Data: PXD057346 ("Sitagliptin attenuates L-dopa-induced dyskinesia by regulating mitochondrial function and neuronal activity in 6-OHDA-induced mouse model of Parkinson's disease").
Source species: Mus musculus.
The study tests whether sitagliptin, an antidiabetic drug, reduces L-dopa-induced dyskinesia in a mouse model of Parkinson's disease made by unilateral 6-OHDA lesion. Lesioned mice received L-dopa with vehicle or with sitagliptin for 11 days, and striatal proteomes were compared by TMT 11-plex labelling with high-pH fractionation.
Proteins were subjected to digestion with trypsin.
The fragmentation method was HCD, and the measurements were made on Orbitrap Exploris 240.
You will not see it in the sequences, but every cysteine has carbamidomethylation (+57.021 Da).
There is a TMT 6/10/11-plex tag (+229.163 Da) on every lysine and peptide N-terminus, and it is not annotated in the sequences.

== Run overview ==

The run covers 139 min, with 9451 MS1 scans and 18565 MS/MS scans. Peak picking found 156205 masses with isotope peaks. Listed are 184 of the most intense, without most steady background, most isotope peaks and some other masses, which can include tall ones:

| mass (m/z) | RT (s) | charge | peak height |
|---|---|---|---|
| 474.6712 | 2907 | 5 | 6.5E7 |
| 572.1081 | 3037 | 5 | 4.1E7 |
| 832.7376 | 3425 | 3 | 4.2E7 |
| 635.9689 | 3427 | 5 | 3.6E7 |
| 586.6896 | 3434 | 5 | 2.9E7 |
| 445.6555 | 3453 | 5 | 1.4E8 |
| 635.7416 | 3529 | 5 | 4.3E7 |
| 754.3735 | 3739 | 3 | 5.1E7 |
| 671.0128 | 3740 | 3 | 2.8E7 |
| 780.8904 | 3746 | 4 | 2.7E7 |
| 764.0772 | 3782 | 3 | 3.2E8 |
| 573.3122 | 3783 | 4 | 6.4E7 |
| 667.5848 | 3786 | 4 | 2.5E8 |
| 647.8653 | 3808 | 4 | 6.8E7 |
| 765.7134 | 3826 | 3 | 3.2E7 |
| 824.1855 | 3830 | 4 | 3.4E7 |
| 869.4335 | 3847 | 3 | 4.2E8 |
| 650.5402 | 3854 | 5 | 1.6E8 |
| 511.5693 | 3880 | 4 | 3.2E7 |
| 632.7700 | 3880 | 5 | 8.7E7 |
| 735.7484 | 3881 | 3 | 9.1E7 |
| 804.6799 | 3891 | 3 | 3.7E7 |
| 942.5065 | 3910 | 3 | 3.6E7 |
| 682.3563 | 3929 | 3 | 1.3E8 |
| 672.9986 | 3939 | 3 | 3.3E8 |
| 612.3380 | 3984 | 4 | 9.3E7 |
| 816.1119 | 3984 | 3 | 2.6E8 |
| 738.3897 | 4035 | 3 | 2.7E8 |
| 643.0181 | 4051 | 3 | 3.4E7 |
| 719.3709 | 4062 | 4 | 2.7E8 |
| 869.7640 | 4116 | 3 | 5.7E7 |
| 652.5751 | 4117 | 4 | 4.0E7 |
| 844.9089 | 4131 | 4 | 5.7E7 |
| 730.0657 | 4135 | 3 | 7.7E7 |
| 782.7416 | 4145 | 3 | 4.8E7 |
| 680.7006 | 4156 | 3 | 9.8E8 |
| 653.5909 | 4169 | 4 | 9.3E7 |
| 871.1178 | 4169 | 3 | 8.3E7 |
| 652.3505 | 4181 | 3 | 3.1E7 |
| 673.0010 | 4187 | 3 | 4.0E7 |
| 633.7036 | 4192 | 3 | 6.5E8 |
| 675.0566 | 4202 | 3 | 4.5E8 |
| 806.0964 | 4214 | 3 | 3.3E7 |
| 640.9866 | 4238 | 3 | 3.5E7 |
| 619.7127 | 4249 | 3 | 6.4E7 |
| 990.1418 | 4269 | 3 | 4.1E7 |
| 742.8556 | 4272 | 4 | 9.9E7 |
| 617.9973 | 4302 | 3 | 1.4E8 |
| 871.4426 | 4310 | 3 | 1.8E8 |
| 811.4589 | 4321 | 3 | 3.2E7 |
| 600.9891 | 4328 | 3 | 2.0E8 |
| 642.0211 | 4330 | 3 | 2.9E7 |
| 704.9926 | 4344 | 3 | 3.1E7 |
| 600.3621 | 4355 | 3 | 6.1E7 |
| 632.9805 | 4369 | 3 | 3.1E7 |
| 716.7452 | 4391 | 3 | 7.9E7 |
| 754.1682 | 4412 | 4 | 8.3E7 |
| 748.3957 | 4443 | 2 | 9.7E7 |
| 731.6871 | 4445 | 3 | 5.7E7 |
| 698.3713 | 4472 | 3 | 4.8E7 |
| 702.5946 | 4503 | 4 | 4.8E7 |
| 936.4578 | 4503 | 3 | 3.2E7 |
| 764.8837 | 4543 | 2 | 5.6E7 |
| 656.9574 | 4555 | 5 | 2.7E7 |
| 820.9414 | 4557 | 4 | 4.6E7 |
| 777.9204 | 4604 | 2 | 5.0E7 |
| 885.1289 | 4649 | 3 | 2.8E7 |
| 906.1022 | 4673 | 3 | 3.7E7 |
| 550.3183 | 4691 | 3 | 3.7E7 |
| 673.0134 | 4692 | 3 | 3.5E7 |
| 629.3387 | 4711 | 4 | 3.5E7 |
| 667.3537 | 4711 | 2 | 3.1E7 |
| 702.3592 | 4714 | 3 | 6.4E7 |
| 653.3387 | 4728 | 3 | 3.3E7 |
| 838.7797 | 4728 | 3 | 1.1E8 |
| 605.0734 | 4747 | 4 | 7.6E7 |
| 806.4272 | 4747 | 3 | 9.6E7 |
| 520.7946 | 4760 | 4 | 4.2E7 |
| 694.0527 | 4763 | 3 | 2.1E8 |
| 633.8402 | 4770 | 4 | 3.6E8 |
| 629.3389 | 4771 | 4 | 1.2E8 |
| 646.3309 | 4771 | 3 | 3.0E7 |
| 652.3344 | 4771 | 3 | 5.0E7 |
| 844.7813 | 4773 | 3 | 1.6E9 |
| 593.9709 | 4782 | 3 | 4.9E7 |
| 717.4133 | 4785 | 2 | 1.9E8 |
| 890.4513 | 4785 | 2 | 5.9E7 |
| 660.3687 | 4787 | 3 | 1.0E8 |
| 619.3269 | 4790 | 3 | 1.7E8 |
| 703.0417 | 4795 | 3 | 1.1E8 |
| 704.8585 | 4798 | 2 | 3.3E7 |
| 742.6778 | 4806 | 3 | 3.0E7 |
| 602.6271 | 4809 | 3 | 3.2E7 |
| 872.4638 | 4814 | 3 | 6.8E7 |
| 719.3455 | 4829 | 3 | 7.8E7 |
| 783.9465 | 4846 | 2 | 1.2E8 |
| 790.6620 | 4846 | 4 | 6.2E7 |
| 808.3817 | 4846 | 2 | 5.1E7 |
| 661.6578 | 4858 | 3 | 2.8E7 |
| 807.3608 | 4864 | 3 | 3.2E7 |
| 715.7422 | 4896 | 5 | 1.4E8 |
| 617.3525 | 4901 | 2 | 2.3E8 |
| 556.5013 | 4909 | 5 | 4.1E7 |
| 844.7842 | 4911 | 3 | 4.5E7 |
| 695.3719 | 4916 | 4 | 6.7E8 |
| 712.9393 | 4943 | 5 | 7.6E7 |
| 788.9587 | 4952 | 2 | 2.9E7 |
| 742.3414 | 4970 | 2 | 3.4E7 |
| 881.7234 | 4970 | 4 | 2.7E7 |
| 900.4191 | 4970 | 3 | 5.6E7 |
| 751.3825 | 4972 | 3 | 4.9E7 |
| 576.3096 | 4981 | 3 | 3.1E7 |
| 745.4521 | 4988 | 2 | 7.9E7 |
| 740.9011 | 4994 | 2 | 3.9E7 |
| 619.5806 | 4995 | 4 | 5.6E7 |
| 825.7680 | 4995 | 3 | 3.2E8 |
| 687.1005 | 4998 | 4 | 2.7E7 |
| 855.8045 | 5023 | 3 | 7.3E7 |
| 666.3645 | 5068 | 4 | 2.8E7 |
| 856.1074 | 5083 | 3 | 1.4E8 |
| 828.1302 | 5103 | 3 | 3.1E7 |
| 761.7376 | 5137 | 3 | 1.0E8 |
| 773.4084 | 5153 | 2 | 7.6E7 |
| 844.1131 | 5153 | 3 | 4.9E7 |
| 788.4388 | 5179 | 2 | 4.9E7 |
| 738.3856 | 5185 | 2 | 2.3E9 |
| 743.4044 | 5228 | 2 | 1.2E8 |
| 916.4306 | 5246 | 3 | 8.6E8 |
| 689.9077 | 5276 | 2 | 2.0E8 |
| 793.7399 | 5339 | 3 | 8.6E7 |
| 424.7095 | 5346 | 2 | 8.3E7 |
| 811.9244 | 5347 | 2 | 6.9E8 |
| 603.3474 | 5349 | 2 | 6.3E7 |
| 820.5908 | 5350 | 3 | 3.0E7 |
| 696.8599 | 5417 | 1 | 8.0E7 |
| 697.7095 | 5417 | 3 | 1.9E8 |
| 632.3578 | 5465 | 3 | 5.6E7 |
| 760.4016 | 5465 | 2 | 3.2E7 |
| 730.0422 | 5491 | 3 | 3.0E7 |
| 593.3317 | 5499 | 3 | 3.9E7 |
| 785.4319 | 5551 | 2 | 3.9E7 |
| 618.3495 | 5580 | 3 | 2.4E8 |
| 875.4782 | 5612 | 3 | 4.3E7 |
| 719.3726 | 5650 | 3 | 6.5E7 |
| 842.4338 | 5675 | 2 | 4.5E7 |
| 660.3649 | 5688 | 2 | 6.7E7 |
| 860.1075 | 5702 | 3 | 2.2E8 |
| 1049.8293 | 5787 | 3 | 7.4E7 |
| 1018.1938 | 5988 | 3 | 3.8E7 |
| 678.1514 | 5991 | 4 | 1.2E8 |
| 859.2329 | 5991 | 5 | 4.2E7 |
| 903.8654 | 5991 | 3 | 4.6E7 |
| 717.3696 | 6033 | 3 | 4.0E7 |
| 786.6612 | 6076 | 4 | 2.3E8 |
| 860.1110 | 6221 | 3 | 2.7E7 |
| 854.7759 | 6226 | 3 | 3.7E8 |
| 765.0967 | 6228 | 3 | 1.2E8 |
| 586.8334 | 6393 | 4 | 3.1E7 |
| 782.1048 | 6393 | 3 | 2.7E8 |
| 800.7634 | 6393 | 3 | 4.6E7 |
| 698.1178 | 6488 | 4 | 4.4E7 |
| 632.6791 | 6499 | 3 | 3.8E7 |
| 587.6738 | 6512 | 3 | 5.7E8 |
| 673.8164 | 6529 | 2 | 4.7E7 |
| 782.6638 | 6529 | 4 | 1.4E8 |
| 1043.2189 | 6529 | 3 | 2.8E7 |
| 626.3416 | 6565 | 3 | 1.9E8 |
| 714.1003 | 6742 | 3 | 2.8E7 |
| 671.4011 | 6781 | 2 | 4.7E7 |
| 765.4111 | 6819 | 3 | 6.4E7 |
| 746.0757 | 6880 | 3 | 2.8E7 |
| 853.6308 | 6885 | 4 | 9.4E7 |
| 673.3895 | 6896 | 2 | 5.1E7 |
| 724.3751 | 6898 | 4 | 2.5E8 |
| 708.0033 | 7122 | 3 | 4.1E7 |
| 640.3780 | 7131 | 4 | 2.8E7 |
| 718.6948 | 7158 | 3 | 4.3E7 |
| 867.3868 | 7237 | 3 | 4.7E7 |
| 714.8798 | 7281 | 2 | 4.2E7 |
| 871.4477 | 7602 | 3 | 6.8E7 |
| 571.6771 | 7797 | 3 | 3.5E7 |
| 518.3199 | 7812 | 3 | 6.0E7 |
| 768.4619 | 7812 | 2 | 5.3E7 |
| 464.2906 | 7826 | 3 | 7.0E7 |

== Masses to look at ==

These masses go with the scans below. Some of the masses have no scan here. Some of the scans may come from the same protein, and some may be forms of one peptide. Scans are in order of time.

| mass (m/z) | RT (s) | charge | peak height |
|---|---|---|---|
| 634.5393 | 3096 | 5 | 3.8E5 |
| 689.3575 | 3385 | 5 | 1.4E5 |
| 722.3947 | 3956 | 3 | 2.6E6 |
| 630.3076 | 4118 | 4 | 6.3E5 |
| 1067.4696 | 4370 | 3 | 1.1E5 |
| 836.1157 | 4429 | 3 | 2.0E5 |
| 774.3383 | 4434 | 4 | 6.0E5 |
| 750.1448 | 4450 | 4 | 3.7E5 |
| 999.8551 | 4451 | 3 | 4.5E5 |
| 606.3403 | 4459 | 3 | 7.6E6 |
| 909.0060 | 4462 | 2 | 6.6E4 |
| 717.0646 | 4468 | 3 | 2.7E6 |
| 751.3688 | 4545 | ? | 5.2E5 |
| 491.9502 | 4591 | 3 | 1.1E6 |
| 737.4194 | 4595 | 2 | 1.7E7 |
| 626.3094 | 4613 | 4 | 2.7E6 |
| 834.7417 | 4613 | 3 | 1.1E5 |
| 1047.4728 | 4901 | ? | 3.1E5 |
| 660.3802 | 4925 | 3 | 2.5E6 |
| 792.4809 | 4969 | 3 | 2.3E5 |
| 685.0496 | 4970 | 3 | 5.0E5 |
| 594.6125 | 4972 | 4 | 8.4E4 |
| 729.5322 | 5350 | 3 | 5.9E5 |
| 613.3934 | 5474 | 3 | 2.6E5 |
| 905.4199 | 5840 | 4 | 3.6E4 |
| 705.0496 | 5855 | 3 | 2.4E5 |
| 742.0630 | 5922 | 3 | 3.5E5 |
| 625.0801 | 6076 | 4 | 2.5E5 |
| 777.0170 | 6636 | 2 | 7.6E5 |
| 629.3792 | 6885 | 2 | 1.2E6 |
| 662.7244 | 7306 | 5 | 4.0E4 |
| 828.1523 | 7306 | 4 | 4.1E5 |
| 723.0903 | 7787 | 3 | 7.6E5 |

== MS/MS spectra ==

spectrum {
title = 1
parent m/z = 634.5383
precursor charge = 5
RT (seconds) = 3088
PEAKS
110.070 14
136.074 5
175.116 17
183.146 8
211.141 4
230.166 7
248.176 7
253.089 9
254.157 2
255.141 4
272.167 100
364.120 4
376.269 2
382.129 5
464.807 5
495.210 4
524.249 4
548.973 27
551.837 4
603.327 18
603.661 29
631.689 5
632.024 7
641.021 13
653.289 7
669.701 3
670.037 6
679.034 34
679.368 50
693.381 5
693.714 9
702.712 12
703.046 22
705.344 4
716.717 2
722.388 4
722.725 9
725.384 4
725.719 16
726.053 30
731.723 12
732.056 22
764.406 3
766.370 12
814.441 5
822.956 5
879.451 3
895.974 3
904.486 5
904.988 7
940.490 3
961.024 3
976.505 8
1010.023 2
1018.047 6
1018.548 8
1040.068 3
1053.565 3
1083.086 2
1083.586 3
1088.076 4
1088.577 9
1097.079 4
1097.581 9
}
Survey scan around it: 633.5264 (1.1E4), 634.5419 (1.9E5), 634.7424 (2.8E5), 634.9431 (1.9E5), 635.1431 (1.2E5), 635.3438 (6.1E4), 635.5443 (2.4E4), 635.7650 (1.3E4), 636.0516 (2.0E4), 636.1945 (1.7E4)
Candidates:
- LKVESSPSRSDYINASPIIEHDPR | 99%
Source protein: Receptor-type tyrosine-protein phosphatase-like N (Ptprn, Q60673)
Ion assignments: immonium H 110.070; immonium Y 136.074; y1 175.116; internal-PI-CO 183.146; internal-PI 211.141; cleaved tag 230.166; internal-HD 253.089; y2-H2O 254.157; y2-NH3 255.141; y2 272.167; internal-EHD-H2O 364.120; internal-EHD 382.129; b4^2+ 464.807; internal-IEHD 495.210; y4 524.249; b11^3+ 548.973; b6^2+ 551.837; b12^3+ 603.327; b12^3+ isotope 603.661; b13^3+ 641.021; y5 653.289; b14^3+ 679.034; b14^3+ isotope 679.368; b15^3+ 702.712; b15^3+ isotope 703.046; internal-PIIEHD 705.344; b16^3+ 731.723; b16^3+ isotope 732.056; y6 766.370; b11-NH3^2+ 814.441; b11^2+ 822.956; y7 879.451; b12-NH3^2+ 895.974; b12^2+ 904.486; b12^2+ isotope 904.988; b13^2+ 961.024; y8 976.505; b14^2+ 1018.047; b14^2+ isotope 1018.548; b15^2+ 1053.565; b16-H2O^2+ 1088.076; b16-NH3^2+ 1088.577; b16^2+ 1097.079; b16^2+ isotope 1097.581

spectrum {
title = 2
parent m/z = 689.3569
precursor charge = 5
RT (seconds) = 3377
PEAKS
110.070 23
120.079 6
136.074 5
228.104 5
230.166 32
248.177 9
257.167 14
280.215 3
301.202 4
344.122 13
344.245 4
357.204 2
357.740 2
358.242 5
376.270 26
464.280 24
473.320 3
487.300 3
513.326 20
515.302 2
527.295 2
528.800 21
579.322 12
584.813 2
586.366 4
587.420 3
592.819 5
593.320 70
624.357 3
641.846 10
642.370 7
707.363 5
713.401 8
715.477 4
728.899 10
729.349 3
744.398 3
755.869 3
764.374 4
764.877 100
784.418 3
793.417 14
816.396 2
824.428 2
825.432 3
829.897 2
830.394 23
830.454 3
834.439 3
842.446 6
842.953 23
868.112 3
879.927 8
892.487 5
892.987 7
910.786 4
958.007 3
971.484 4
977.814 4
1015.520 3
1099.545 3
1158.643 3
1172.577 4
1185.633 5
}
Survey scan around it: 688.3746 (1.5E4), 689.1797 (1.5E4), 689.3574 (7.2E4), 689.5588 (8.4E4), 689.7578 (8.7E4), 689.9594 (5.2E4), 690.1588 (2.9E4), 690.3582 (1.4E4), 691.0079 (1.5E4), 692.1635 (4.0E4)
Candidates:
- KQPDEEPMDMVVEKQEEAEHK | 99%
Source protein: Protein O-GlcNAcase (Oga, Q9EQQ9)
Ion assignments: immonium H 110.070; cleaved tag 230.166; y2^2+ 257.167; internal-PMD 344.122; y4^2+ 357.204; b2^2+ 358.242; y1 376.270; b4^2+ 464.280; internal-EK 487.300; y2 513.326; b5^2+ 528.800; internal-VEK 586.366; b1 587.420; b6^2+ 593.320; y3-H2O 624.357; b7^2+ 641.846; y3 642.370; b8^2+ 707.363; y4 713.401; b2 715.477; y8^2+ 728.899; internal-EKQE 744.398; b9-H2O^2+ 755.869; b9^2+ 764.877; y9-H2O^2+ 784.418; y9^2+ 793.417; y5-H2O 824.428; b10^2+ 830.394; y10-NH3^2+ 834.439; y5 842.446; y10^2+ 842.953; b11^2+ 879.927; y11^2+ 892.487; y11^2+ isotope 892.987; b17^3+ 910.786; y12^2+ 958.007; y6 971.484; y13^2+ 1015.520; y7 1099.545; b6 1185.633

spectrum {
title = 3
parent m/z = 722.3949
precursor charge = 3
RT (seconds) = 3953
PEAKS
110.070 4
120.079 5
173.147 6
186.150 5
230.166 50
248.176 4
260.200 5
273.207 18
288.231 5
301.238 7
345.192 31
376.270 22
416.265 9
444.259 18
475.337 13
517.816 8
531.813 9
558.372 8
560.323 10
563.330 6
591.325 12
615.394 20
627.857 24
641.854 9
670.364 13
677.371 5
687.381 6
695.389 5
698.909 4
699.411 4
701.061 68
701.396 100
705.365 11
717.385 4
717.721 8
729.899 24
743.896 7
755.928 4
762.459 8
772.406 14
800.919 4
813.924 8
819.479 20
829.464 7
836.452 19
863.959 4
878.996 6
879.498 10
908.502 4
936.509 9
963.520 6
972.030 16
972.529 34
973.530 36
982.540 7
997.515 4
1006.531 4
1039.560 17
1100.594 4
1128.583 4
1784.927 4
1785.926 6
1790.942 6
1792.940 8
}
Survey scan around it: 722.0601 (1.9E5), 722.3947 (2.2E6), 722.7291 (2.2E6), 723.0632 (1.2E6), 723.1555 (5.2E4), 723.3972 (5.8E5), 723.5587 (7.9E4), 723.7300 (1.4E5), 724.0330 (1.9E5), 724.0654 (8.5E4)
Candidates:
- DVFNKGYGFGM[+15.9949]VK | 99%
Source protein: Non-selective voltage-gated ion channel VDAC3 (Vdac3, Q60931)
Ion assignments: immonium F 120.079; cleaved tag 230.166; b1 345.192; y1 376.270; a2 416.265; b2 444.259; y2 475.337; b5^2+ 531.813; y3-CH4SO 558.372; b6^2+ 560.323; a3 563.330; b3 591.325; y4-CH4SO 615.394; b7^2+ 641.854; b8^2+ 670.364; a4 677.371; precursor-CH4SO^3+ 701.061; precursor-CH4SO^3+ isotope 701.396; b4 705.365; b9^2+ 743.896; y5-CH4SO 762.459; b10^2+ 772.406; y6-CH4SO 819.479; y7-CH4SO 982.540; y8-CH4SO 1039.560

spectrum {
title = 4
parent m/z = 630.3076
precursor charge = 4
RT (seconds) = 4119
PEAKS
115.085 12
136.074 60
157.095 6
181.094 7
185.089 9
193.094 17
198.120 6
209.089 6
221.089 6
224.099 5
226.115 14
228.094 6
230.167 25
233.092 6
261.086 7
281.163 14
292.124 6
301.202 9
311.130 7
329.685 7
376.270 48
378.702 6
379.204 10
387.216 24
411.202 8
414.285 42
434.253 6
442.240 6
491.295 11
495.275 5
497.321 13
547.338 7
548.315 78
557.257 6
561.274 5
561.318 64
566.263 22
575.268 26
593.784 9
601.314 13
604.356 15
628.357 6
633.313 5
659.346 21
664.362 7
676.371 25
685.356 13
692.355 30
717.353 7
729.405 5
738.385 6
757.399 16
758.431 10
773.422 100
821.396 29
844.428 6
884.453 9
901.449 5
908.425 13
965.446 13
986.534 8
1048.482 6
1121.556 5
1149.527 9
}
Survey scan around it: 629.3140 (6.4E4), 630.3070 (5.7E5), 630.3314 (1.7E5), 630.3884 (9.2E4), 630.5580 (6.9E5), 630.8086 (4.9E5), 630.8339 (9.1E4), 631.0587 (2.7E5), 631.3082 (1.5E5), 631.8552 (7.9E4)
Candidates:
- ALM[+15.9949]MESGTTMVGYQPQGDK | 99%
Source protein: Glutamate decarboxylase 1 (Gad1, P48318)
Ion assignments: immonium Y 136.074; internal-VG 157.095; internal-GY-CO 193.094; internal-QP-CO 198.120; internal-GY 221.089; internal-QP 226.115; cleaved tag 230.167; internal-TM 233.092; internal-ME 261.086; internal-YQ 292.124; b1 301.202; y4-H2O^2+ 329.685; y1 376.270; y5-NH3^2+ 378.702; y5^2+ 387.216; b2 414.285; y6-H2O^2+ 442.240; y2 491.295; b3-CH4SO 497.321; y3 548.315; b3 561.318; b4-CH4SO 628.357; y4-NH3 659.346; a4 664.362; y4 676.371; b4 692.355; b5-CH4SO 757.399; y5 773.422; b5 821.396; b6-CH4SO 844.428; y6-NH3 884.453; b7-CH4SO 901.449; b6 908.425; b7 965.446; b8-H2O 1048.482; y8 1121.556; b9-H2O 1149.527

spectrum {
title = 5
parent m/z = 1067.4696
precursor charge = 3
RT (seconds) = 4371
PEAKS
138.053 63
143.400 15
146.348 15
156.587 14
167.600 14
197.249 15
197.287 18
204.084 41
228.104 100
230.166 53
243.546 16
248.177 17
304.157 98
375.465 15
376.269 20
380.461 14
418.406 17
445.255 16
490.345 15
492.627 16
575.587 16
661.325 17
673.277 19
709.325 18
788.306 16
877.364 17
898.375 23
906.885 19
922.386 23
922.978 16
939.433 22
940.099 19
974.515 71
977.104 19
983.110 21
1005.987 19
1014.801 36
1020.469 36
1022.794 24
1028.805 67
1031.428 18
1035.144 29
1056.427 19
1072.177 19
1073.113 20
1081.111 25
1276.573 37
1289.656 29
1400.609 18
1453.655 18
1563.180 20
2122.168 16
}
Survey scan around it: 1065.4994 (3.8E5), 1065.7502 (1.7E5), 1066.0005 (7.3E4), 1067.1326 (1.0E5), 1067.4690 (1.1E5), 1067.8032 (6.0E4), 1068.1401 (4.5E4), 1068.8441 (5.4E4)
Candidates: no peptide assigned

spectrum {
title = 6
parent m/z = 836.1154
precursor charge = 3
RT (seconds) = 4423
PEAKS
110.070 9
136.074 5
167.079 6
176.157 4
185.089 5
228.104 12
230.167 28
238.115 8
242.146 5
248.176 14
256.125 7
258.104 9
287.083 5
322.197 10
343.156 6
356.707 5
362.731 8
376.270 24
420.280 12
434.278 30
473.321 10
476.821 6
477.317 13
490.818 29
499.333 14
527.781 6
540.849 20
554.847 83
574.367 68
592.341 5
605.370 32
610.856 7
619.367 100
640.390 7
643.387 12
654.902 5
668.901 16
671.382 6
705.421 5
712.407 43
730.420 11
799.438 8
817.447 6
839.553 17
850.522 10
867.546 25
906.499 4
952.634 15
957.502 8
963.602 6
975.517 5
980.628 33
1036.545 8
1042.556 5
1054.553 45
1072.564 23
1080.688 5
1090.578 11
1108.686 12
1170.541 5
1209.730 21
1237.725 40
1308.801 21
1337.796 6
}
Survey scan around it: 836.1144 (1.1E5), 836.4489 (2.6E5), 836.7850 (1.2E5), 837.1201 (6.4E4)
Candidates:
- RALSPLLQEVPSASSS[+79.9663]PTK | 95%
Source protein: Protocadherin 17 (Pcdh17, Q5HZI5)
Ion assignments: internal-SP-H2O 167.079; internal-SP 185.089; cleaved tag 230.167; internal-PSA-H2O 238.115; internal-LQ 242.146; internal-PSA 256.125; internal-QE 258.104; y4-H3PO4^2+ 322.197; internal-PSAS 343.156; y1 376.270; b6^2+ 434.278; y2 477.317; b7^2+ 490.818; b8^2+ 554.847; y3 574.367; b9-NH3^2+ 610.856; b9^2+ 619.367; b4-NH3 640.390; y4-H3PO4 643.387; b10^2+ 668.901; y5-H3PO4 730.420; y6-H3PO4 817.447; a6 839.553; b6-NH3 850.522; b6 867.546; a7 952.634; b7-NH3 963.602; y8-H3PO4 975.517; b7 980.628; y9-H3PO4 1072.564; a8 1080.688; b8 1108.686; y9 1170.541; a9 1209.730; b9 1237.725

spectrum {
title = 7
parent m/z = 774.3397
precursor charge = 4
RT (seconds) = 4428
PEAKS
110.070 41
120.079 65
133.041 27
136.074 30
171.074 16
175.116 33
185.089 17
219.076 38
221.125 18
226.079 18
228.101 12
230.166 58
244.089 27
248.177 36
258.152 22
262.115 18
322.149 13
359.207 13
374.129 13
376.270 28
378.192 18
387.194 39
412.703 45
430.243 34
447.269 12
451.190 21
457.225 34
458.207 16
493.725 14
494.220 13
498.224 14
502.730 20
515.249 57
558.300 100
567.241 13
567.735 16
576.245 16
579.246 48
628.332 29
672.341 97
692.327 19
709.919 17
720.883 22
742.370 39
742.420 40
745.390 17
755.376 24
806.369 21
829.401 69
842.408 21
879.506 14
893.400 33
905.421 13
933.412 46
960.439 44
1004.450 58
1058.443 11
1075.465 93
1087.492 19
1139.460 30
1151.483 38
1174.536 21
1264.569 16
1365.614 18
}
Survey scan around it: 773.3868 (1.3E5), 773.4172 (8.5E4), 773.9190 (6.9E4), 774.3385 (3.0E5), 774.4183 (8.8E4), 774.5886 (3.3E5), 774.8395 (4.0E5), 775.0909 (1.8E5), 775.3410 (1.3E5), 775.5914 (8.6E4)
Candidates:
- EAQNTCAM[+15.9949]LTTFNEVDMSNIQEM[+15.9949]R | 99%
Source protein: Dihydrolipoyllysine-residue succinyltransferase component of 2-oxoglutarate dehydrogenase complex, mitochondrial (Dlst, Q9D2G2)
Ion assignments: immonium F 120.079; immonium C(cam) 133.041; y1 175.116; cleaved tag 230.166; y2-CH4SO 258.152; y2 322.149; b1 359.207; y3-CH4SO 387.194; b2 430.243; y3 451.190; y4-CH4SO 515.249; b3 558.300; y4 579.246; y5-CH4SO 628.332; b4 672.341; y5 692.327; y6-CH4SO 742.370; b5-H2O 755.376; y6 806.369; y7-CH4SO 829.401; y7 893.400; a6 905.421; b6 933.412; y8-CH4SO 960.439; b7 1004.450; y9-CH4SO 1075.465; b8-CH4SO 1087.492; y9 1139.460; b8 1151.483; y10-CH4SO 1174.536; b9 1264.569; b10 1365.614

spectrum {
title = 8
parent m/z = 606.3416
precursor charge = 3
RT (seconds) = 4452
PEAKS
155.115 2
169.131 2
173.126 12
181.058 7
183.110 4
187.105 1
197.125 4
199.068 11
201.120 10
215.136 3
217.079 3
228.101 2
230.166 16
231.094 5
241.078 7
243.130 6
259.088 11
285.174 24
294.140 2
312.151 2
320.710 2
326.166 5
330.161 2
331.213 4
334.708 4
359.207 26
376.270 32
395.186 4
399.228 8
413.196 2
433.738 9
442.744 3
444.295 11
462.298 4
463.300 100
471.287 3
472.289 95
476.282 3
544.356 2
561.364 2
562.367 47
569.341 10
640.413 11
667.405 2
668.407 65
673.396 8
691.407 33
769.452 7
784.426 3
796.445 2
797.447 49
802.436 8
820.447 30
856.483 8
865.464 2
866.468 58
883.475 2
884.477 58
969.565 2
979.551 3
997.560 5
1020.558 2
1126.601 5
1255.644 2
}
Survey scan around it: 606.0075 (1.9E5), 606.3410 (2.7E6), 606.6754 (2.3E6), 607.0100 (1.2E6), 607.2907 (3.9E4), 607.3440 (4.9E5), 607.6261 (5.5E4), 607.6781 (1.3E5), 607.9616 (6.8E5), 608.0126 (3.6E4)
Candidates:
- EIPVESIEEVSK | 99%
Source protein: Protein O-GlcNAcase (Oga, Q9EQQ9)
Ion assignments: internal-PV-CO 169.131; internal-SI-CO 173.126; internal-SI-H2O 183.110; internal-VS 187.105; internal-PV 197.125; internal-ES-H2O 199.068; internal-SI 201.120; internal-IE-CO 215.136; internal-ES 217.079; cleaved tag 230.166; internal-EE-CO 231.094; internal-EE-H2O 241.078; internal-IE 243.130; internal-EE 259.088; internal-ESI-H2O 312.151; internal-PVE 326.166; internal-ESI 330.161; a1 331.213; b1 359.207; y1 376.270; internal-PVES 413.196; a2 444.295; y2 463.300; b2 472.289; y3-H2O 544.356; y3 562.367; b3 569.341; a4 640.413; b4 668.407; y4-H2O 673.396; y4 691.407; a5 769.452; b5 797.447; y5-H2O 802.436; y5 820.447; a6 856.483; b6-H2O 866.468; b6 884.477; a7 969.565; b7-H2O 979.551; b7 997.560; y7 1020.558; b8 1126.601; b9 1255.644

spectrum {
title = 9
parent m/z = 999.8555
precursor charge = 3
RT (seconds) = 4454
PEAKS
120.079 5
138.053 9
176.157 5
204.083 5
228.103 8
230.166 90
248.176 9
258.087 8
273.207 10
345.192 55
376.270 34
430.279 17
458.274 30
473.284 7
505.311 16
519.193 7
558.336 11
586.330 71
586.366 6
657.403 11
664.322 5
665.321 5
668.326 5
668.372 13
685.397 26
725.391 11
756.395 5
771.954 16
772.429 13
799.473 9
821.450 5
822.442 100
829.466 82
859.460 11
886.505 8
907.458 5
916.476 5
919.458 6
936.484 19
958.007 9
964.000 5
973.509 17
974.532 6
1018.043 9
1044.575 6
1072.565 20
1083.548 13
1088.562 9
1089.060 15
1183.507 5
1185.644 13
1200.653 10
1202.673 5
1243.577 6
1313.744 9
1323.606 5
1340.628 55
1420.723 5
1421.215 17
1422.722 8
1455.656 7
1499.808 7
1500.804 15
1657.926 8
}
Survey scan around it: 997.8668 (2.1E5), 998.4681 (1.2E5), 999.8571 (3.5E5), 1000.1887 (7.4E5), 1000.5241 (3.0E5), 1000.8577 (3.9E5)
Candidates:
- DIQVSSGGVLKDPCFNPGYEK | 99%
Source protein: Ectonucleoside triphosphate diphosphohydrolase 1 (Entpd1, P55772)
Ion assignments: immonium F 120.079; cleaved tag 230.166; internal-PC 258.087; b1 345.192; y1 376.270; a2 430.279; b2 458.274; internal-KD 473.284; y2 505.311; internal-PCFN 519.193; a3 558.336; b3 586.330; internal-LKD 586.366; a4 657.403; y3 668.372; b4 685.397; y4 725.391; b11^2+ 771.954; b5 772.429; y5 822.442; b12^2+ 829.466; b6 859.460; b7 916.476; y6-NH3 919.458; y6 936.484; b14^2+ 958.007; a9 1044.575; b9 1072.565; y7 1083.548; b16^2+ 1088.562; b16^2+ isotope 1089.060; b10 1185.644; y8 1243.577; y9-NH3 1323.606; y9 1340.628; y10 1455.656; b12 1657.926

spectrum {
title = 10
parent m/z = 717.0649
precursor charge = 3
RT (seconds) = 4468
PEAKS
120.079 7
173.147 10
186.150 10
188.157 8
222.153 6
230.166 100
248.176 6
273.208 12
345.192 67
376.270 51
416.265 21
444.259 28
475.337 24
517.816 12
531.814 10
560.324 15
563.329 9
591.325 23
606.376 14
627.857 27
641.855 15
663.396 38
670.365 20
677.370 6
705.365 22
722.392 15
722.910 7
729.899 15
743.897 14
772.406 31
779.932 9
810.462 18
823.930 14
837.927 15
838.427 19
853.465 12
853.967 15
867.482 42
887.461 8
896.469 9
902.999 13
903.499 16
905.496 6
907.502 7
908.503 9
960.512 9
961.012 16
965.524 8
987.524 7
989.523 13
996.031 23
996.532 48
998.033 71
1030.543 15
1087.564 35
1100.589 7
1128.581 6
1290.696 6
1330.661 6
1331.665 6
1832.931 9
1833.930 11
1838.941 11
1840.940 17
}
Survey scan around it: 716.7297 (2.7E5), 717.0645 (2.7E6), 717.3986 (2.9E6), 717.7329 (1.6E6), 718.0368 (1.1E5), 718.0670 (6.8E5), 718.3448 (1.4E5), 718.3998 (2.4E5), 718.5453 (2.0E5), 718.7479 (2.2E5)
Relative to scan 3, the neutral mass is about 15.99 Da lighter. Recurring here: scan 3's b5^2+, b6^2+, b7^2+, b8^2+, b9^2+, b10^2+, y1 and y2.
Candidates:
- DVFNKGYGFGMVK | 99%
Source protein: Non-selective voltage-gated ion channel VDAC3 (Vdac3, Q60931)
Ion assignments: immonium F 120.079; cleaved tag 230.166; b1 345.192; y1 376.270; a2 416.265; b2 444.259; y2 475.337; b5^2+ 531.814; b6^2+ 560.324; a3 563.329; b3 591.325; y3 606.376; b7^2+ 641.855; y4 663.396; b8^2+ 670.365; a4 677.370; b4 705.365; y9^2+ 722.910; b9^2+ 743.897; b10^2+ 772.406; y10^2+ 779.932; y5 810.462; b11^2+ 837.927; b11^2+ isotope 838.427; y11^2+ 853.465; y11^2+ isotope 853.967; y6 867.482; b12^2+ 887.461; y12^2+ 902.999; y12^2+ isotope 903.499; y7 1030.543; y8 1087.564

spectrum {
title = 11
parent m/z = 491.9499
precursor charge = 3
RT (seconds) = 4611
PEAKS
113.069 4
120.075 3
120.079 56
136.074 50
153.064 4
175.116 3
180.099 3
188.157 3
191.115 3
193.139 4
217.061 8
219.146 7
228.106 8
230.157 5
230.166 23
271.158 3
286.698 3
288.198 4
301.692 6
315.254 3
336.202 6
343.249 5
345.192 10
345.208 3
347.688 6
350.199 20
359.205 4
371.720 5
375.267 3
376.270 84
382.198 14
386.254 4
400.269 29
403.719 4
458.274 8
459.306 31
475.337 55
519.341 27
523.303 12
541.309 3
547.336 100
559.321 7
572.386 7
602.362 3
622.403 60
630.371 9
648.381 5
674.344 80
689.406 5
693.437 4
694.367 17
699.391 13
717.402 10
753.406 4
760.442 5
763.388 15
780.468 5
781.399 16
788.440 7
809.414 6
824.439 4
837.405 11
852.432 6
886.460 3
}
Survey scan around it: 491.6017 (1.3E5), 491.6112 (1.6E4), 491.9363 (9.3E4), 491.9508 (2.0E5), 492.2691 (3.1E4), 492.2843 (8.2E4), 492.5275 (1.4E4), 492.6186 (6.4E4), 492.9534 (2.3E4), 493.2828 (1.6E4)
Candidates:
- LGFM[+15.9949]SAFVK | 99%
Source protein: Dihydrolipoyllysine-residue succinyltransferase component of 2-oxoglutarate dehydrogenase complex, mitochondrial (Dlst, Q9D2G2)
Ion assignments: immonium F 120.079; cleaved tag 230.166; a1 315.254; b1 343.249; y1 376.270; b2 400.269; y2 475.337; a3 519.341; b3 547.336; y3 622.403; b4-CH4SO 630.371; y4 693.437; b4 694.367; b5-CH4SO 717.402; a5 753.406; b5-H2O 763.388; y5 780.468; b5 781.399; b6-CH4SO 788.440; a6 824.439; b6 852.432

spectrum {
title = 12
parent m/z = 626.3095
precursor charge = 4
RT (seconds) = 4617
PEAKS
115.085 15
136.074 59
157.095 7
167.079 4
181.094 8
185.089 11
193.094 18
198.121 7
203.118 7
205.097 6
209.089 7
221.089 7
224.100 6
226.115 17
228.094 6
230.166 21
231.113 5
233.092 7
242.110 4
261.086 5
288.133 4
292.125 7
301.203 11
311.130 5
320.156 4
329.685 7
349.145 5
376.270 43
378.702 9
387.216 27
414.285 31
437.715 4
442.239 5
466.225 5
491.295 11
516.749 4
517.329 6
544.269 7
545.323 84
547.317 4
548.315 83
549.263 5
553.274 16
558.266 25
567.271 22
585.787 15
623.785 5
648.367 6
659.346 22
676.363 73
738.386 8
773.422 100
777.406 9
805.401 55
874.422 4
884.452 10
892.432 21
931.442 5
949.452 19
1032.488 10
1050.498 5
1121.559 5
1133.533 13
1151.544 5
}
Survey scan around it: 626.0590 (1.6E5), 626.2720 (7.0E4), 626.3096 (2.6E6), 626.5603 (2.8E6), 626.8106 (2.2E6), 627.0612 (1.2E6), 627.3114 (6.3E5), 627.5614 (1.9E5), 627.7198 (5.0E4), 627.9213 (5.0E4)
Compared with scan 4, the neutral mass is about 15.99 Da lighter. Recurring here: scan 4's b1, b2, y1, y2, y3, y5, y5^2+ and y8. Moved by the same mass: that scan's b3 to 545.323, b4 to 676.363, b5 to 805.401, b6 to 892.432, b7 to 949.452.
Candidates:
- ALMMESGTTMVGYQPQGDK | 99%
Source protein: Glutamate decarboxylase 1 (Gad1, P48318)
Ion assignments: immonium Y 136.074; internal-VG 157.095; internal-GY-CO 193.094; internal-QP-CO 198.121; internal-MV-CO 203.118; internal-TM-CO 205.097; internal-GY 221.089; internal-QP 226.115; cleaved tag 230.166; internal-MV 231.113; internal-TM 233.092; internal-ME 261.086; internal-MVG 288.133; internal-YQ 292.125; b1 301.203; internal-VGY 320.156; y4-H2O^2+ 329.685; internal-GYQ 349.145; y1 376.270; y5-NH3^2+ 378.702; y5^2+ 387.216; b2 414.285; y6-H2O^2+ 442.239; y2 491.295; a3 517.329; b3 545.323; y3 548.315; a4 648.367; y4-NH3 659.346; b4 676.363; y5 773.422; a5 777.406; b5 805.401; b6-H2O 874.422; y6-NH3 884.452; b6 892.432; b7-H2O 931.442; b7 949.452; b8-H2O 1032.488; b8 1050.498; y8 1121.559; b9-H2O 1133.533; b9 1151.544

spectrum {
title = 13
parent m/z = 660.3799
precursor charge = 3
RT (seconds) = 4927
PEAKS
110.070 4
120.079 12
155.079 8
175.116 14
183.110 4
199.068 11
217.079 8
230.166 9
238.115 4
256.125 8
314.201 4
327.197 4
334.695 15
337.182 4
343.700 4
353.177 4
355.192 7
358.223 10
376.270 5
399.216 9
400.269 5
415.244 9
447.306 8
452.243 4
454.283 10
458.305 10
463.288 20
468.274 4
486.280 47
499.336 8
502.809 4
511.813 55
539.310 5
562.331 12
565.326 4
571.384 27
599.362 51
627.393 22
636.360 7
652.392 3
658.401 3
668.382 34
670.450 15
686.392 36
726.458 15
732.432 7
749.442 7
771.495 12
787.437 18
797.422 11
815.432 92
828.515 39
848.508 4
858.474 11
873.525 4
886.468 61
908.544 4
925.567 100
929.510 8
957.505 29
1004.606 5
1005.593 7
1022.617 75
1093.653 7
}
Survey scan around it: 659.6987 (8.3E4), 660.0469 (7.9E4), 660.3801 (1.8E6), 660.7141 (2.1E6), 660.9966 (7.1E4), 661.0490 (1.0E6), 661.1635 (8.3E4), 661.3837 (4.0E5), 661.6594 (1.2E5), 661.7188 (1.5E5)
Candidates:
- QGALSEAAPPGTVIALVR | 99%
Source protein: Protocadherin 17 (Pcdh17, Q5HZI5)
Ion assignments: internal-PG 155.079; y1 175.116; internal-SE-H2O 199.068; internal-SE 217.079; cleaved tag 230.166; internal-PGT-H2O 238.115; internal-PGT 256.125; internal-TVI 314.201; internal-AAPP 337.182; internal-PPGT 353.177; internal-PGTV 355.192; b1 358.223; b2 415.244; internal-PPGTV 452.243; y9-H2O^2+ 454.283; y4 458.305; y9^2+ 463.288; b3-H2O 468.274; b3 486.280; y10-H2O^2+ 502.809; y10^2+ 511.813; internal-PGTVIA 539.310; internal-PPGTVI 565.326; y5 571.384; b4 599.362; a5 658.401; b5-H2O 668.382; y6 670.450; b5 686.392; y7 771.495; a6 787.437; b6-H2O 797.422; b6 815.432; y8 828.515; a7 858.474; b7 886.468; y9-NH3 908.544; y9 925.567; a8 929.510; b8 957.505; y10-H2O 1004.606; y10-NH3 1005.593; y10 1022.617; y11 1093.653

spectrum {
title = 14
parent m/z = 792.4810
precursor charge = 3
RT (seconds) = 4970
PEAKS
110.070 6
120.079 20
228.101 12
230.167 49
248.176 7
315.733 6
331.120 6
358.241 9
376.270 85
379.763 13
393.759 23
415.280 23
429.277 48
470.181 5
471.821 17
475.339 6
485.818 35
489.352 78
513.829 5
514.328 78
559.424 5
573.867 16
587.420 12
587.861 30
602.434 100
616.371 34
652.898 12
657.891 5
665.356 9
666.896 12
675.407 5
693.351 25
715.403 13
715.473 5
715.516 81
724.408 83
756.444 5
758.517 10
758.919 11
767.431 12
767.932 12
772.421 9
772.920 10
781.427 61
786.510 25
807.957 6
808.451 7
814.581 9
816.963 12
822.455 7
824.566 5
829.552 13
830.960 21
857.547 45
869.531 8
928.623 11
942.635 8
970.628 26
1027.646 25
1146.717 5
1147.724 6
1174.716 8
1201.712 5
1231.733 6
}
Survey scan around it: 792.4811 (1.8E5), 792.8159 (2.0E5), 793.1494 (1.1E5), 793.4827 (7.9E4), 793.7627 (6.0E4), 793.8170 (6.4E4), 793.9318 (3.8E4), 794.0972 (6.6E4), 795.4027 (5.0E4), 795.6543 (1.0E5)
Candidates:
- KAGAALGFGTDNVILIK | 99%
Source protein: Glutamate decarboxylase 1 (Gad1, P48318)
Ion assignments: immonium F 120.079; cleaved tag 230.167; internal-TDN 331.120; b3^2+ 358.241; y1 376.270; b4^2+ 393.759; b5^2+ 429.277; b6^2+ 485.818; y2 489.352; b7^2+ 514.328; a1 559.424; b1 587.420; b8^2+ 587.861; y3 602.434; b9^2+ 616.371; b10-H2O^2+ 657.891; b10^2+ 666.896; b11-H2O^2+ 715.403; b3 715.473; y4 715.516; b11^2+ 724.408; a4 758.517; b12-H2O^2+ 772.421; b12-NH3^2+ 772.920; b12^2+ 781.427; b4 786.510; y5 814.581; b13-NH3^2+ 822.455; a5 829.552; b13^2+ 830.960; b5 857.547; y6 928.623; a6 942.635; b6 970.628; b7 1027.646; a8 1146.717; a8 isotope 1147.724; b8 1174.716; y9 1201.712; b9 1231.733

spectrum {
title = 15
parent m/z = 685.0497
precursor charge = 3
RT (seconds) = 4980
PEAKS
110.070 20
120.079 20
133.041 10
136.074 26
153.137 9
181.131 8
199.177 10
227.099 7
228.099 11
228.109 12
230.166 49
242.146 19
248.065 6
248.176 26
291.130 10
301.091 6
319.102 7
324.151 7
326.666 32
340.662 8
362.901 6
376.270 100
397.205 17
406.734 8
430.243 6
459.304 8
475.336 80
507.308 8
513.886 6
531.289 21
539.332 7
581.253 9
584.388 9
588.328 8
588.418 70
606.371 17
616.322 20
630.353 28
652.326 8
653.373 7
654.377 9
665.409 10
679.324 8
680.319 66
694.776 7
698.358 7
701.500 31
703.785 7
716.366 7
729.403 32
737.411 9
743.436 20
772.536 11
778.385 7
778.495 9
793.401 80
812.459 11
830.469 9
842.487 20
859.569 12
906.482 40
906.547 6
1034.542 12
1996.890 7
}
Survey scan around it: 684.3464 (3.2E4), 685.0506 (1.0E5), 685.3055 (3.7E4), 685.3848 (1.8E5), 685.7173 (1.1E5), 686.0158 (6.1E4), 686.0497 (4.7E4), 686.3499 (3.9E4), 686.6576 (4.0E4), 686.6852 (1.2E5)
Candidates:
- M[+15.9949]M[+15.9949]GVLLQCSAILVK | 99%
Source protein: Glutamate decarboxylase 1 (Gad1, P48318)
Ion assignments: immonium C(cam) 133.041; cleaved tag 230.166; internal-LQ 242.146; internal-CS 248.065; internal-CSA-H2O 301.091; internal-CSA 319.102; y1 376.270; y2 475.336; b3 581.253; y3 588.418; b4-CH4SO 616.322; a4 652.326; b4 680.319; y4 701.500; b5-CH4SO 729.403; y5 772.536; b5 793.401; b6-CH4SO 842.487; y6 859.569; b6 906.482; b7 1034.542

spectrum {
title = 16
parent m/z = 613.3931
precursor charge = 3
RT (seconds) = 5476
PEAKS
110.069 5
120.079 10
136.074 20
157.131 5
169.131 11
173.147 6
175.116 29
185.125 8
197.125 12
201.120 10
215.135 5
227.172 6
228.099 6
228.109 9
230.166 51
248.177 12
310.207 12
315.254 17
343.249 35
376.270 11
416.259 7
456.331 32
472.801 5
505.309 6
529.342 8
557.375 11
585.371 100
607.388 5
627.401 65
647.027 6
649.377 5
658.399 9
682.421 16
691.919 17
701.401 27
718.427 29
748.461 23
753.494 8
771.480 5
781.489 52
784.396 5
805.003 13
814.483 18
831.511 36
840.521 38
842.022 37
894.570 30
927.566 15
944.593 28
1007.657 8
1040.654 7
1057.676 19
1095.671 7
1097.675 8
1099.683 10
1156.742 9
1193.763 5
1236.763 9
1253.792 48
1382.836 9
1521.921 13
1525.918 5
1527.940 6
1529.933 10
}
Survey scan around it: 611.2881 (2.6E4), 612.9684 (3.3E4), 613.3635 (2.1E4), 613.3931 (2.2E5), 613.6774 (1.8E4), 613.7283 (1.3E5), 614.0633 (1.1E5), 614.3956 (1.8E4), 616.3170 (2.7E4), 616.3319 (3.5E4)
Candidates:
- LLEPVLLLGKER | 99%
Source protein: Small ribosomal subunit protein uS9 (Rps16, P14131)
Ion assignments: internal-PV-CO 169.131; y1 175.116; internal-PV 197.125; internal-LL 227.172; cleaved tag 230.166; internal-PVL 310.207; a1 315.254; b1 343.249; y5^2+ 416.259; b2 456.331; y6^2+ 472.801; y7^2+ 529.342; a3 557.375; b3 585.371; precursor-H2O^3+ 607.388; y9^2+ 627.401; b4 682.421; y10^2+ 691.919; y4-NH3 701.401; y4 718.427; y11^2+ 748.461; a5 753.494; b5 781.489; y5-NH3 814.483; y5 831.511; b6 894.570; y6-NH3 927.566; y6 944.593; b7 1007.657; y7-NH3 1040.654; y7 1057.676; y8 1156.742; y9-NH3 1236.763; y9 1253.792; y10 1382.836

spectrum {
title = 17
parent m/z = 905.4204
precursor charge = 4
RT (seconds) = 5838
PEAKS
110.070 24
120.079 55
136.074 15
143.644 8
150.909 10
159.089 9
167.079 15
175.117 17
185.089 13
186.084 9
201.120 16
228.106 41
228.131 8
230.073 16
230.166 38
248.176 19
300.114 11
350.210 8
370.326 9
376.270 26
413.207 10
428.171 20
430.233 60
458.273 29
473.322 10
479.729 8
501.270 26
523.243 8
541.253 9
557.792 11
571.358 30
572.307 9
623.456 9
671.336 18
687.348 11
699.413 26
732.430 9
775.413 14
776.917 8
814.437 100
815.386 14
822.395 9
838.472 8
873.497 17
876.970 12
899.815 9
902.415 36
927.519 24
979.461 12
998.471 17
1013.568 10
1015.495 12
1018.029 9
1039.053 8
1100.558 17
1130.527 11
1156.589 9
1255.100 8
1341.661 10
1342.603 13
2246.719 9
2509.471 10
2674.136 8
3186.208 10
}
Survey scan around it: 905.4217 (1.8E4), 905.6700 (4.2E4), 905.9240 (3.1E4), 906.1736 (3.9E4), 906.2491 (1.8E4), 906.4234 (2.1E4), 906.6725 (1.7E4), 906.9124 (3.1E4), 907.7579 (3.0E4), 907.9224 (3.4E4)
Candidates:
- VEIQDINDNAPSFPSDQIEM[+15.9949]DISENAAPGTR | 90%
Source protein: Protocadherin 17 (Pcdh17, Q5HZI5)
Ion assignments: immonium F 120.079; internal-PS-H2O 167.079; y1 175.117; internal-PS 185.089; internal-NA 186.084; internal-IS 201.120; internal-IN 228.131; internal-ND 230.073; cleaved tag 230.166; internal-PSD 300.114; y4-NH3 413.207; internal-PSDQ 428.171; y4 430.233; b2 458.273; y5 501.270; internal-PSDQI 541.253; b3 571.358; y6 572.307; b4 699.413; b5 814.437; y8 815.386; y9 902.415; b6 927.519; y10-NH3 998.471; y10 1015.495; y11 1130.527; b8 1156.589; b10 1341.661; y13-CH4SO 1342.603; y25-H2O 2674.136

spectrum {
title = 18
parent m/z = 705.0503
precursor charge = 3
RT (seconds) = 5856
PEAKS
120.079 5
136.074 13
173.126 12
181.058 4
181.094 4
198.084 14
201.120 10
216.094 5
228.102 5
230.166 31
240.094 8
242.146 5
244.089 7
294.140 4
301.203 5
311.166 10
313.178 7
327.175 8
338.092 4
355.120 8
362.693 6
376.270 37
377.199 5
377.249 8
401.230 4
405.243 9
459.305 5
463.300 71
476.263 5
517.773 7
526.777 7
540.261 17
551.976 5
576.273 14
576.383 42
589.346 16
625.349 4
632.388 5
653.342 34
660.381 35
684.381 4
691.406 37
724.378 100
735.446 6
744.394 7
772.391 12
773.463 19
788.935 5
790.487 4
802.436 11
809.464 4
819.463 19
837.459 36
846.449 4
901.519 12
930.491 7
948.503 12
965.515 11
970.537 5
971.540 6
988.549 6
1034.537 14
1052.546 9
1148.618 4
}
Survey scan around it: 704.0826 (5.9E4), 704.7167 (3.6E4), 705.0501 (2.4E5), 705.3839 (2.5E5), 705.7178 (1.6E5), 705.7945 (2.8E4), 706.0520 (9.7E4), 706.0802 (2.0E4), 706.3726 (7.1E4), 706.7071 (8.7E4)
Candidates:
- M[+15.9949]YLALQSLEQDLSK | 99%
Source protein: Mediator of RNA polymerase II transcription subunit 1 (Med1, Q925J9)
Ion assignments: immonium Y 136.074; internal-SL-CO 173.126; internal-QS-H2O 198.084; internal-SL 201.120; internal-QS 216.094; cleaved tag 230.166; internal-LQ 242.146; internal-QD 244.089; y1 376.270; b1 377.199; y5-H2O^2+ 401.230; y2 463.300; b2-CH4SO 476.263; b2 540.261; y3 576.383; b3-CH4SO 589.346; a3 625.349; b3 653.342; b4-CH4SO 660.381; y4 691.406; b4 724.378; b5-CH4SO 773.463; y5-NH3 802.436; a5 809.464; y5 819.463; b5 837.459; b6-CH4SO 901.519; y6-H2O 930.491; y6 948.503; b6 965.515; b7-CH4SO 988.549; b7-H2O 1034.537; b7 1052.546; y8 1148.618

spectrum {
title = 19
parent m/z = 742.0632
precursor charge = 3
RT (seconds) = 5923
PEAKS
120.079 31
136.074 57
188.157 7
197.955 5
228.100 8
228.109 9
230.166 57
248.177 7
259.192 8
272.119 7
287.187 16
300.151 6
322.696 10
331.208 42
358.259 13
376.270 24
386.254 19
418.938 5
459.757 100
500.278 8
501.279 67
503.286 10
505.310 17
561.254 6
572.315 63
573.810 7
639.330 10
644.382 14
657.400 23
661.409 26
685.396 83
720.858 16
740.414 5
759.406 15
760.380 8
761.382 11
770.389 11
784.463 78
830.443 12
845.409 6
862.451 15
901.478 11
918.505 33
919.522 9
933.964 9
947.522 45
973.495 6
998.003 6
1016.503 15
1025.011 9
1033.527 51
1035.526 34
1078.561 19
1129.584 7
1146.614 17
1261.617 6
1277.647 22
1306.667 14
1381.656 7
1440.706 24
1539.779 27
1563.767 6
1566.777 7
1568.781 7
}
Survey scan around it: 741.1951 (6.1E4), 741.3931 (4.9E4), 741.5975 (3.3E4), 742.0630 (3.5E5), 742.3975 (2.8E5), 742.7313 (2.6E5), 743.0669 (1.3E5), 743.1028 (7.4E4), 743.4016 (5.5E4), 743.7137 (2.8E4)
Candidates:
- GVN[+0.9840]AIVYMIDAADREK | 99%
Source protein: ADP-ribosylation factor-like protein 8B (Arl8b, Q9CQW2)
Ion assignments: immonium Y 136.074; cleaved tag 230.166; a1 259.192; b1 287.187; internal-N[+0.9840]AI 300.151; y3-NH3^2+ 322.696; y3^2+ 331.208; a2 358.259; y1 376.270; b2 386.254; y6^2+ 459.757; b3 501.279; y2 505.310; b4 572.315; y8^2+ 573.810; y9^2+ 639.330; y3-NH3 644.382; a5 657.400; y3 661.409; b5 685.396; y10^2+ 720.858; y4-NH3 759.406; y11-H2O^2+ 761.382; y11^2+ 770.389; b6 784.463; y5-NH3 830.443; y13^2+ 862.451; y6-NH3 901.478; y6 918.505; b7 947.522; y7-NH3 1016.503; y7 1033.527; b8 1078.561; y8-NH3 1129.584; y8 1146.614; y9 1277.647; b10 1306.667; y10 1440.706; y11 1539.779; b13 1563.767

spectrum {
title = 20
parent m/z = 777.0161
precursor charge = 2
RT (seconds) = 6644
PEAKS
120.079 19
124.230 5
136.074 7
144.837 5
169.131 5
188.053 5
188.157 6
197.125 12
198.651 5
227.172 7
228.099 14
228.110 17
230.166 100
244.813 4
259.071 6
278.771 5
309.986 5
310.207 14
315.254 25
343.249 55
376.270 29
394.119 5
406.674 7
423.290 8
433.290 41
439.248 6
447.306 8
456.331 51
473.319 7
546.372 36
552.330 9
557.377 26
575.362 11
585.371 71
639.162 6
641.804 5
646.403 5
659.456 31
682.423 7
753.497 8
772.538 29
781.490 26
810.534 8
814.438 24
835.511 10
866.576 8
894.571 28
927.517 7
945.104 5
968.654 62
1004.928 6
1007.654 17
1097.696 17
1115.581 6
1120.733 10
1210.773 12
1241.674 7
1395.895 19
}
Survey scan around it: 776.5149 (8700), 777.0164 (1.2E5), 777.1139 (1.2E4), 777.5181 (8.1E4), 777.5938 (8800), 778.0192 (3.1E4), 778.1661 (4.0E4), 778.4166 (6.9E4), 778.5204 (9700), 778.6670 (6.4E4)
Against scan 16, the neutral mass is about 285.14 Da lighter. Recurring here: scan 16's b1, b2, b3, b4, b5, b6 and b7. Shifted by that mass: scan 16's y4 to 433.290 (y2 here), y5 to 546.372 (y3 here), y6 to 659.456 (y4 here), y7 to 772.538 (y5 here), y9 to 968.654 (y7 here).
Candidates:
- LLEPVLLLGK | 99%
Source protein: Small ribosomal subunit protein uS9 (Rps16, P14131)
Ion assignments: internal-PV-CO 169.131; internal-PV 197.125; internal-LL 227.172; cleaved tag 230.166; internal-PVL 310.207; a1 315.254; b1 343.249; y1 376.270; internal-PVLL 423.290; y2 433.290; internal-LEPV 439.248; b2 456.331; y3 546.372; a3 557.377; b3 585.371; y4 659.456; b4 682.423; a5 753.497; y5 772.538; b5 781.490; a6 866.576; b6 894.571; y7 968.654; b7 1007.654; y8 1097.696; b8 1120.733; y9 1210.773

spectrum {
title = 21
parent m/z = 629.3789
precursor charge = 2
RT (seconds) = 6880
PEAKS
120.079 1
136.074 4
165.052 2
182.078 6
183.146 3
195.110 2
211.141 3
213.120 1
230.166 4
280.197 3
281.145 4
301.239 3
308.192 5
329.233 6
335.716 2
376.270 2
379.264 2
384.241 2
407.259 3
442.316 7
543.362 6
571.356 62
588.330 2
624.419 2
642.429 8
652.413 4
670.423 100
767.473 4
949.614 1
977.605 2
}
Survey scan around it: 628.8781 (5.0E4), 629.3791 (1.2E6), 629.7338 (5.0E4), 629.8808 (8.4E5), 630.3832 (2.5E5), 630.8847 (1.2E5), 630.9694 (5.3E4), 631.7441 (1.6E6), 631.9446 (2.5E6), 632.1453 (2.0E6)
Candidates:
- VLEVPPIVY | 99%
Source protein: Cytosolic acyl coenzyme A thioester hydrolase (Acot7, Q91V12)
Ion assignments: immonium Y 136.074; y1 182.078; internal-PI-CO 183.146; internal-PP 195.110; internal-PI 211.141; cleaved tag 230.166; y2 281.145; a1 301.239; internal-PPI 308.192; b1 329.233; internal-VPPI 407.259; b2 442.316; a3 543.362; b3 571.356; y5 588.330; a4 642.429; b4-H2O 652.413; b4 670.423; b5 767.473; a7 949.614; b7 977.605

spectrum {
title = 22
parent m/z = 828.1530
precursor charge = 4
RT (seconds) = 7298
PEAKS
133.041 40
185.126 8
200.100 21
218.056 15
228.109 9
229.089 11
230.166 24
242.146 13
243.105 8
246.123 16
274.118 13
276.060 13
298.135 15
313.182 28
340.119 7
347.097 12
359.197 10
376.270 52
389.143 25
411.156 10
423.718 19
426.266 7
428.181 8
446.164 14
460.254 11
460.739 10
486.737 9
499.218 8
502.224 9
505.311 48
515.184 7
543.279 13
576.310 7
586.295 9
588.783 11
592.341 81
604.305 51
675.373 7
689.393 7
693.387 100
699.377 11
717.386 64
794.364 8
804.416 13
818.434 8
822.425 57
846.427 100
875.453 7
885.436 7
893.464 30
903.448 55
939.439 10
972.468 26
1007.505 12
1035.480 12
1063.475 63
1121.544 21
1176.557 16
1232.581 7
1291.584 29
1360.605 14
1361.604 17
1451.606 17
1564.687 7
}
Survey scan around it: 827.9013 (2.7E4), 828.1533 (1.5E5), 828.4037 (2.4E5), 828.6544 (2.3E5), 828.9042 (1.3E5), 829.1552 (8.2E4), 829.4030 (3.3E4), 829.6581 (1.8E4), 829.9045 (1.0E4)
Candidates:
- TEGSLEGCLDCLLQALAQNNAETSEK | 99%
Source protein: Rap1 GTPase-GDP dissociation stimulator 1 (Rap1gds1, E9Q912)
Ion assignments: immonium C(cam) 133.041; internal-AL 185.126; internal-QA 200.100; internal-GC 218.056; internal-NN 229.089; cleaved tag 230.166; internal-LQ 242.146; internal-QN 243.105; internal-CL-CO 246.123; internal-CL 274.118; internal-DC 276.060; internal-LQA 313.182; internal-EGC 347.097; y1 376.270; internal-CLD 389.143; internal-LLQA 426.266; internal-AQNN 428.181; internal-GCLD 446.164; b2 460.254; internal-LDCL 502.224; y2 505.311; a4 576.310; b4-H2O 586.295; y3 592.341; b4 604.305; y4-H2O 675.373; a5 689.393; y4 693.387; b5-H2O 699.377; b5 717.386; y5-H2O 804.416; a6 818.434; y5 822.425; b6 846.427; y6-H2O 875.453; b7-H2O 885.436; y6 893.464; b7 903.448; y7 1007.505; a8 1035.480; b8 1063.475; y8 1121.544; b9 1176.557; y20^2+ 1232.581; b10 1291.584; b11 1451.606; b12 1564.687

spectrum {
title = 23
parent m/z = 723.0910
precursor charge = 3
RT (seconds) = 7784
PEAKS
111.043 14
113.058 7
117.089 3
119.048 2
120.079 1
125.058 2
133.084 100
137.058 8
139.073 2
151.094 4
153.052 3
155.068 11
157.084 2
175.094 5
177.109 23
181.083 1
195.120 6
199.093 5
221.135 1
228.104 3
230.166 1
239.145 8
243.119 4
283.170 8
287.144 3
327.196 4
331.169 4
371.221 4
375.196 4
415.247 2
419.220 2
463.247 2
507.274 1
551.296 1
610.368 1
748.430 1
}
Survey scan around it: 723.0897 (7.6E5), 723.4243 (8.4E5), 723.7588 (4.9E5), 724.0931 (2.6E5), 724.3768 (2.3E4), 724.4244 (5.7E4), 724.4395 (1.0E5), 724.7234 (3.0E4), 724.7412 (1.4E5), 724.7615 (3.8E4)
Candidates: unidentified

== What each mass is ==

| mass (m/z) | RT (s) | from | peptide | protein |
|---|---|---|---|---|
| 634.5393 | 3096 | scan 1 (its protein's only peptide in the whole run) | LKVESSPSRSDYINASPIIEHDPR | Ptprn (rests on one peptide) |
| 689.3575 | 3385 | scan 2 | KQPDEEPMDMVVEKQEEAEHK | Oga |
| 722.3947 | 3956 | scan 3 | DVFNKGYGFGM[+15.9949]VK | Vdac3 |
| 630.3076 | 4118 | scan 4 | ALM[+15.9949]MESGTTMVGYQPQGDK | Gad1 |
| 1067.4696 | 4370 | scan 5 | unknown | - |
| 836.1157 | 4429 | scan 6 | RALSPLLQEVPSASSS[+79.9663]PTK | Pcdh17 |
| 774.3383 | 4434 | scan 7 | EAQNTCAM[+15.9949]LTTFNEVDMSNIQEM[+15.9949]R | Dlst |
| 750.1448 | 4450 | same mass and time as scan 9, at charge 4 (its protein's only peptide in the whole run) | DIQVSSGGVLKDPCFNPGYEK | Entpd1 (rests on one peptide) |
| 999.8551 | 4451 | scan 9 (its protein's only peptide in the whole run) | DIQVSSGGVLKDPCFNPGYEK | Entpd1 (rests on one peptide) |
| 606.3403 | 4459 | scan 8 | EIPVESIEEVSK | Oga |
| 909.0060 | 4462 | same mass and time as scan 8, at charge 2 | EIPVESIEEVSK | Oga |
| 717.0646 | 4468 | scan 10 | DVFNKGYGFGMVK | Vdac3 |
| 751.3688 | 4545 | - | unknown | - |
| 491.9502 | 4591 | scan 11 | LGFM[+15.9949]SAFVK | Dlst |
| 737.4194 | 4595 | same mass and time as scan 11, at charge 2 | LGFM[+15.9949]SAFVK | Dlst |
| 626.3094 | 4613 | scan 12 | ALMMESGTTMVGYQPQGDK | Gad1 |
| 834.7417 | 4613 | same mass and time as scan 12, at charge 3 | ALMMESGTTMVGYQPQGDK | Gad1 |
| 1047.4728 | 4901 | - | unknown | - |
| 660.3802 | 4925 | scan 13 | QGALSEAAPPGTVIALVR | Pcdh17 |
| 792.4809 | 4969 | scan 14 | KAGAALGFGTDNVILIK | Gad1 |
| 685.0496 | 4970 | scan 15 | M[+15.9949]M[+15.9949]GVLLQCSAILVK | Gad1 |
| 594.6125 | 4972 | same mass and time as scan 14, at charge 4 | KAGAALGFGTDNVILIK | Gad1 |
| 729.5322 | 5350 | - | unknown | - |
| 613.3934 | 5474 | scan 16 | LLEPVLLLGKER | Rps16 |
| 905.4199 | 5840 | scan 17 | VEIQDINDNAPSFPSDQIEM[+15.9949]DISENAAPGTR | Pcdh17 |
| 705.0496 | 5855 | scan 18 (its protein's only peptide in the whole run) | M[+15.9949]YLALQSLEQDLSK | Med1 (rests on one peptide) |
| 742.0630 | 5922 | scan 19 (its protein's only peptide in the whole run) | GVN[+0.9840]AIVYMIDAADREK | Arl8b (rests on one peptide) |
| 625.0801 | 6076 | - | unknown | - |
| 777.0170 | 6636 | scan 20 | LLEPVLLLGK | Rps16 |
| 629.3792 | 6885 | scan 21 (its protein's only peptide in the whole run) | VLEVPPIVY | Acot7 (rests on one peptide) |
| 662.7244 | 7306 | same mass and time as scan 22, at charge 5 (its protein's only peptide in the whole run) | TEGSLEGCLDCLLQALAQNNAETSEK | Rap1gds1 (rests on one peptide) |
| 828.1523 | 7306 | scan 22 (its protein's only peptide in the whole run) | TEGSLEGCLDCLLQALAQNNAETSEK | Rap1gds1 (rests on one peptide) |
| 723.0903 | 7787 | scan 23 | unknown | - |

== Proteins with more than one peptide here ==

- Scans 2 and 8: 2 peptides of Protein O-GlcNAcase (Oga, Q9EQQ9). These scans cover residues 258-269 and 458-478 of its 916 residues.
- Scans 4, 12, 14 and 15: 3 peptides of Glutamate decarboxylase 1 (Gad1, P48318). These scans cover residues 295-311, 405-418 and 543-561 of its 593 residues.
- Scans 6, 13 and 17: 3 peptides of Protocadherin 17 (Pcdh17, Q5HZI5). These scans cover residues 121-151, 359-376 and 1021-1039 of its 1157 residues.
- Scans 7 and 11: 2 peptides of Dihydrolipoyllysine-residue succinyltransferase component of 2-oxoglutarate dehydrogenase complex, mitochondrial (Dlst, Q9D2G2). These scans cover residues 241-264 and 279-287 of its 454 residues.
- Scans 16 and 20: 2 peptides of Small ribosomal subunit protein uS9 (Rps16, P14131). These scans cover residues 51-62 of its 146 residues.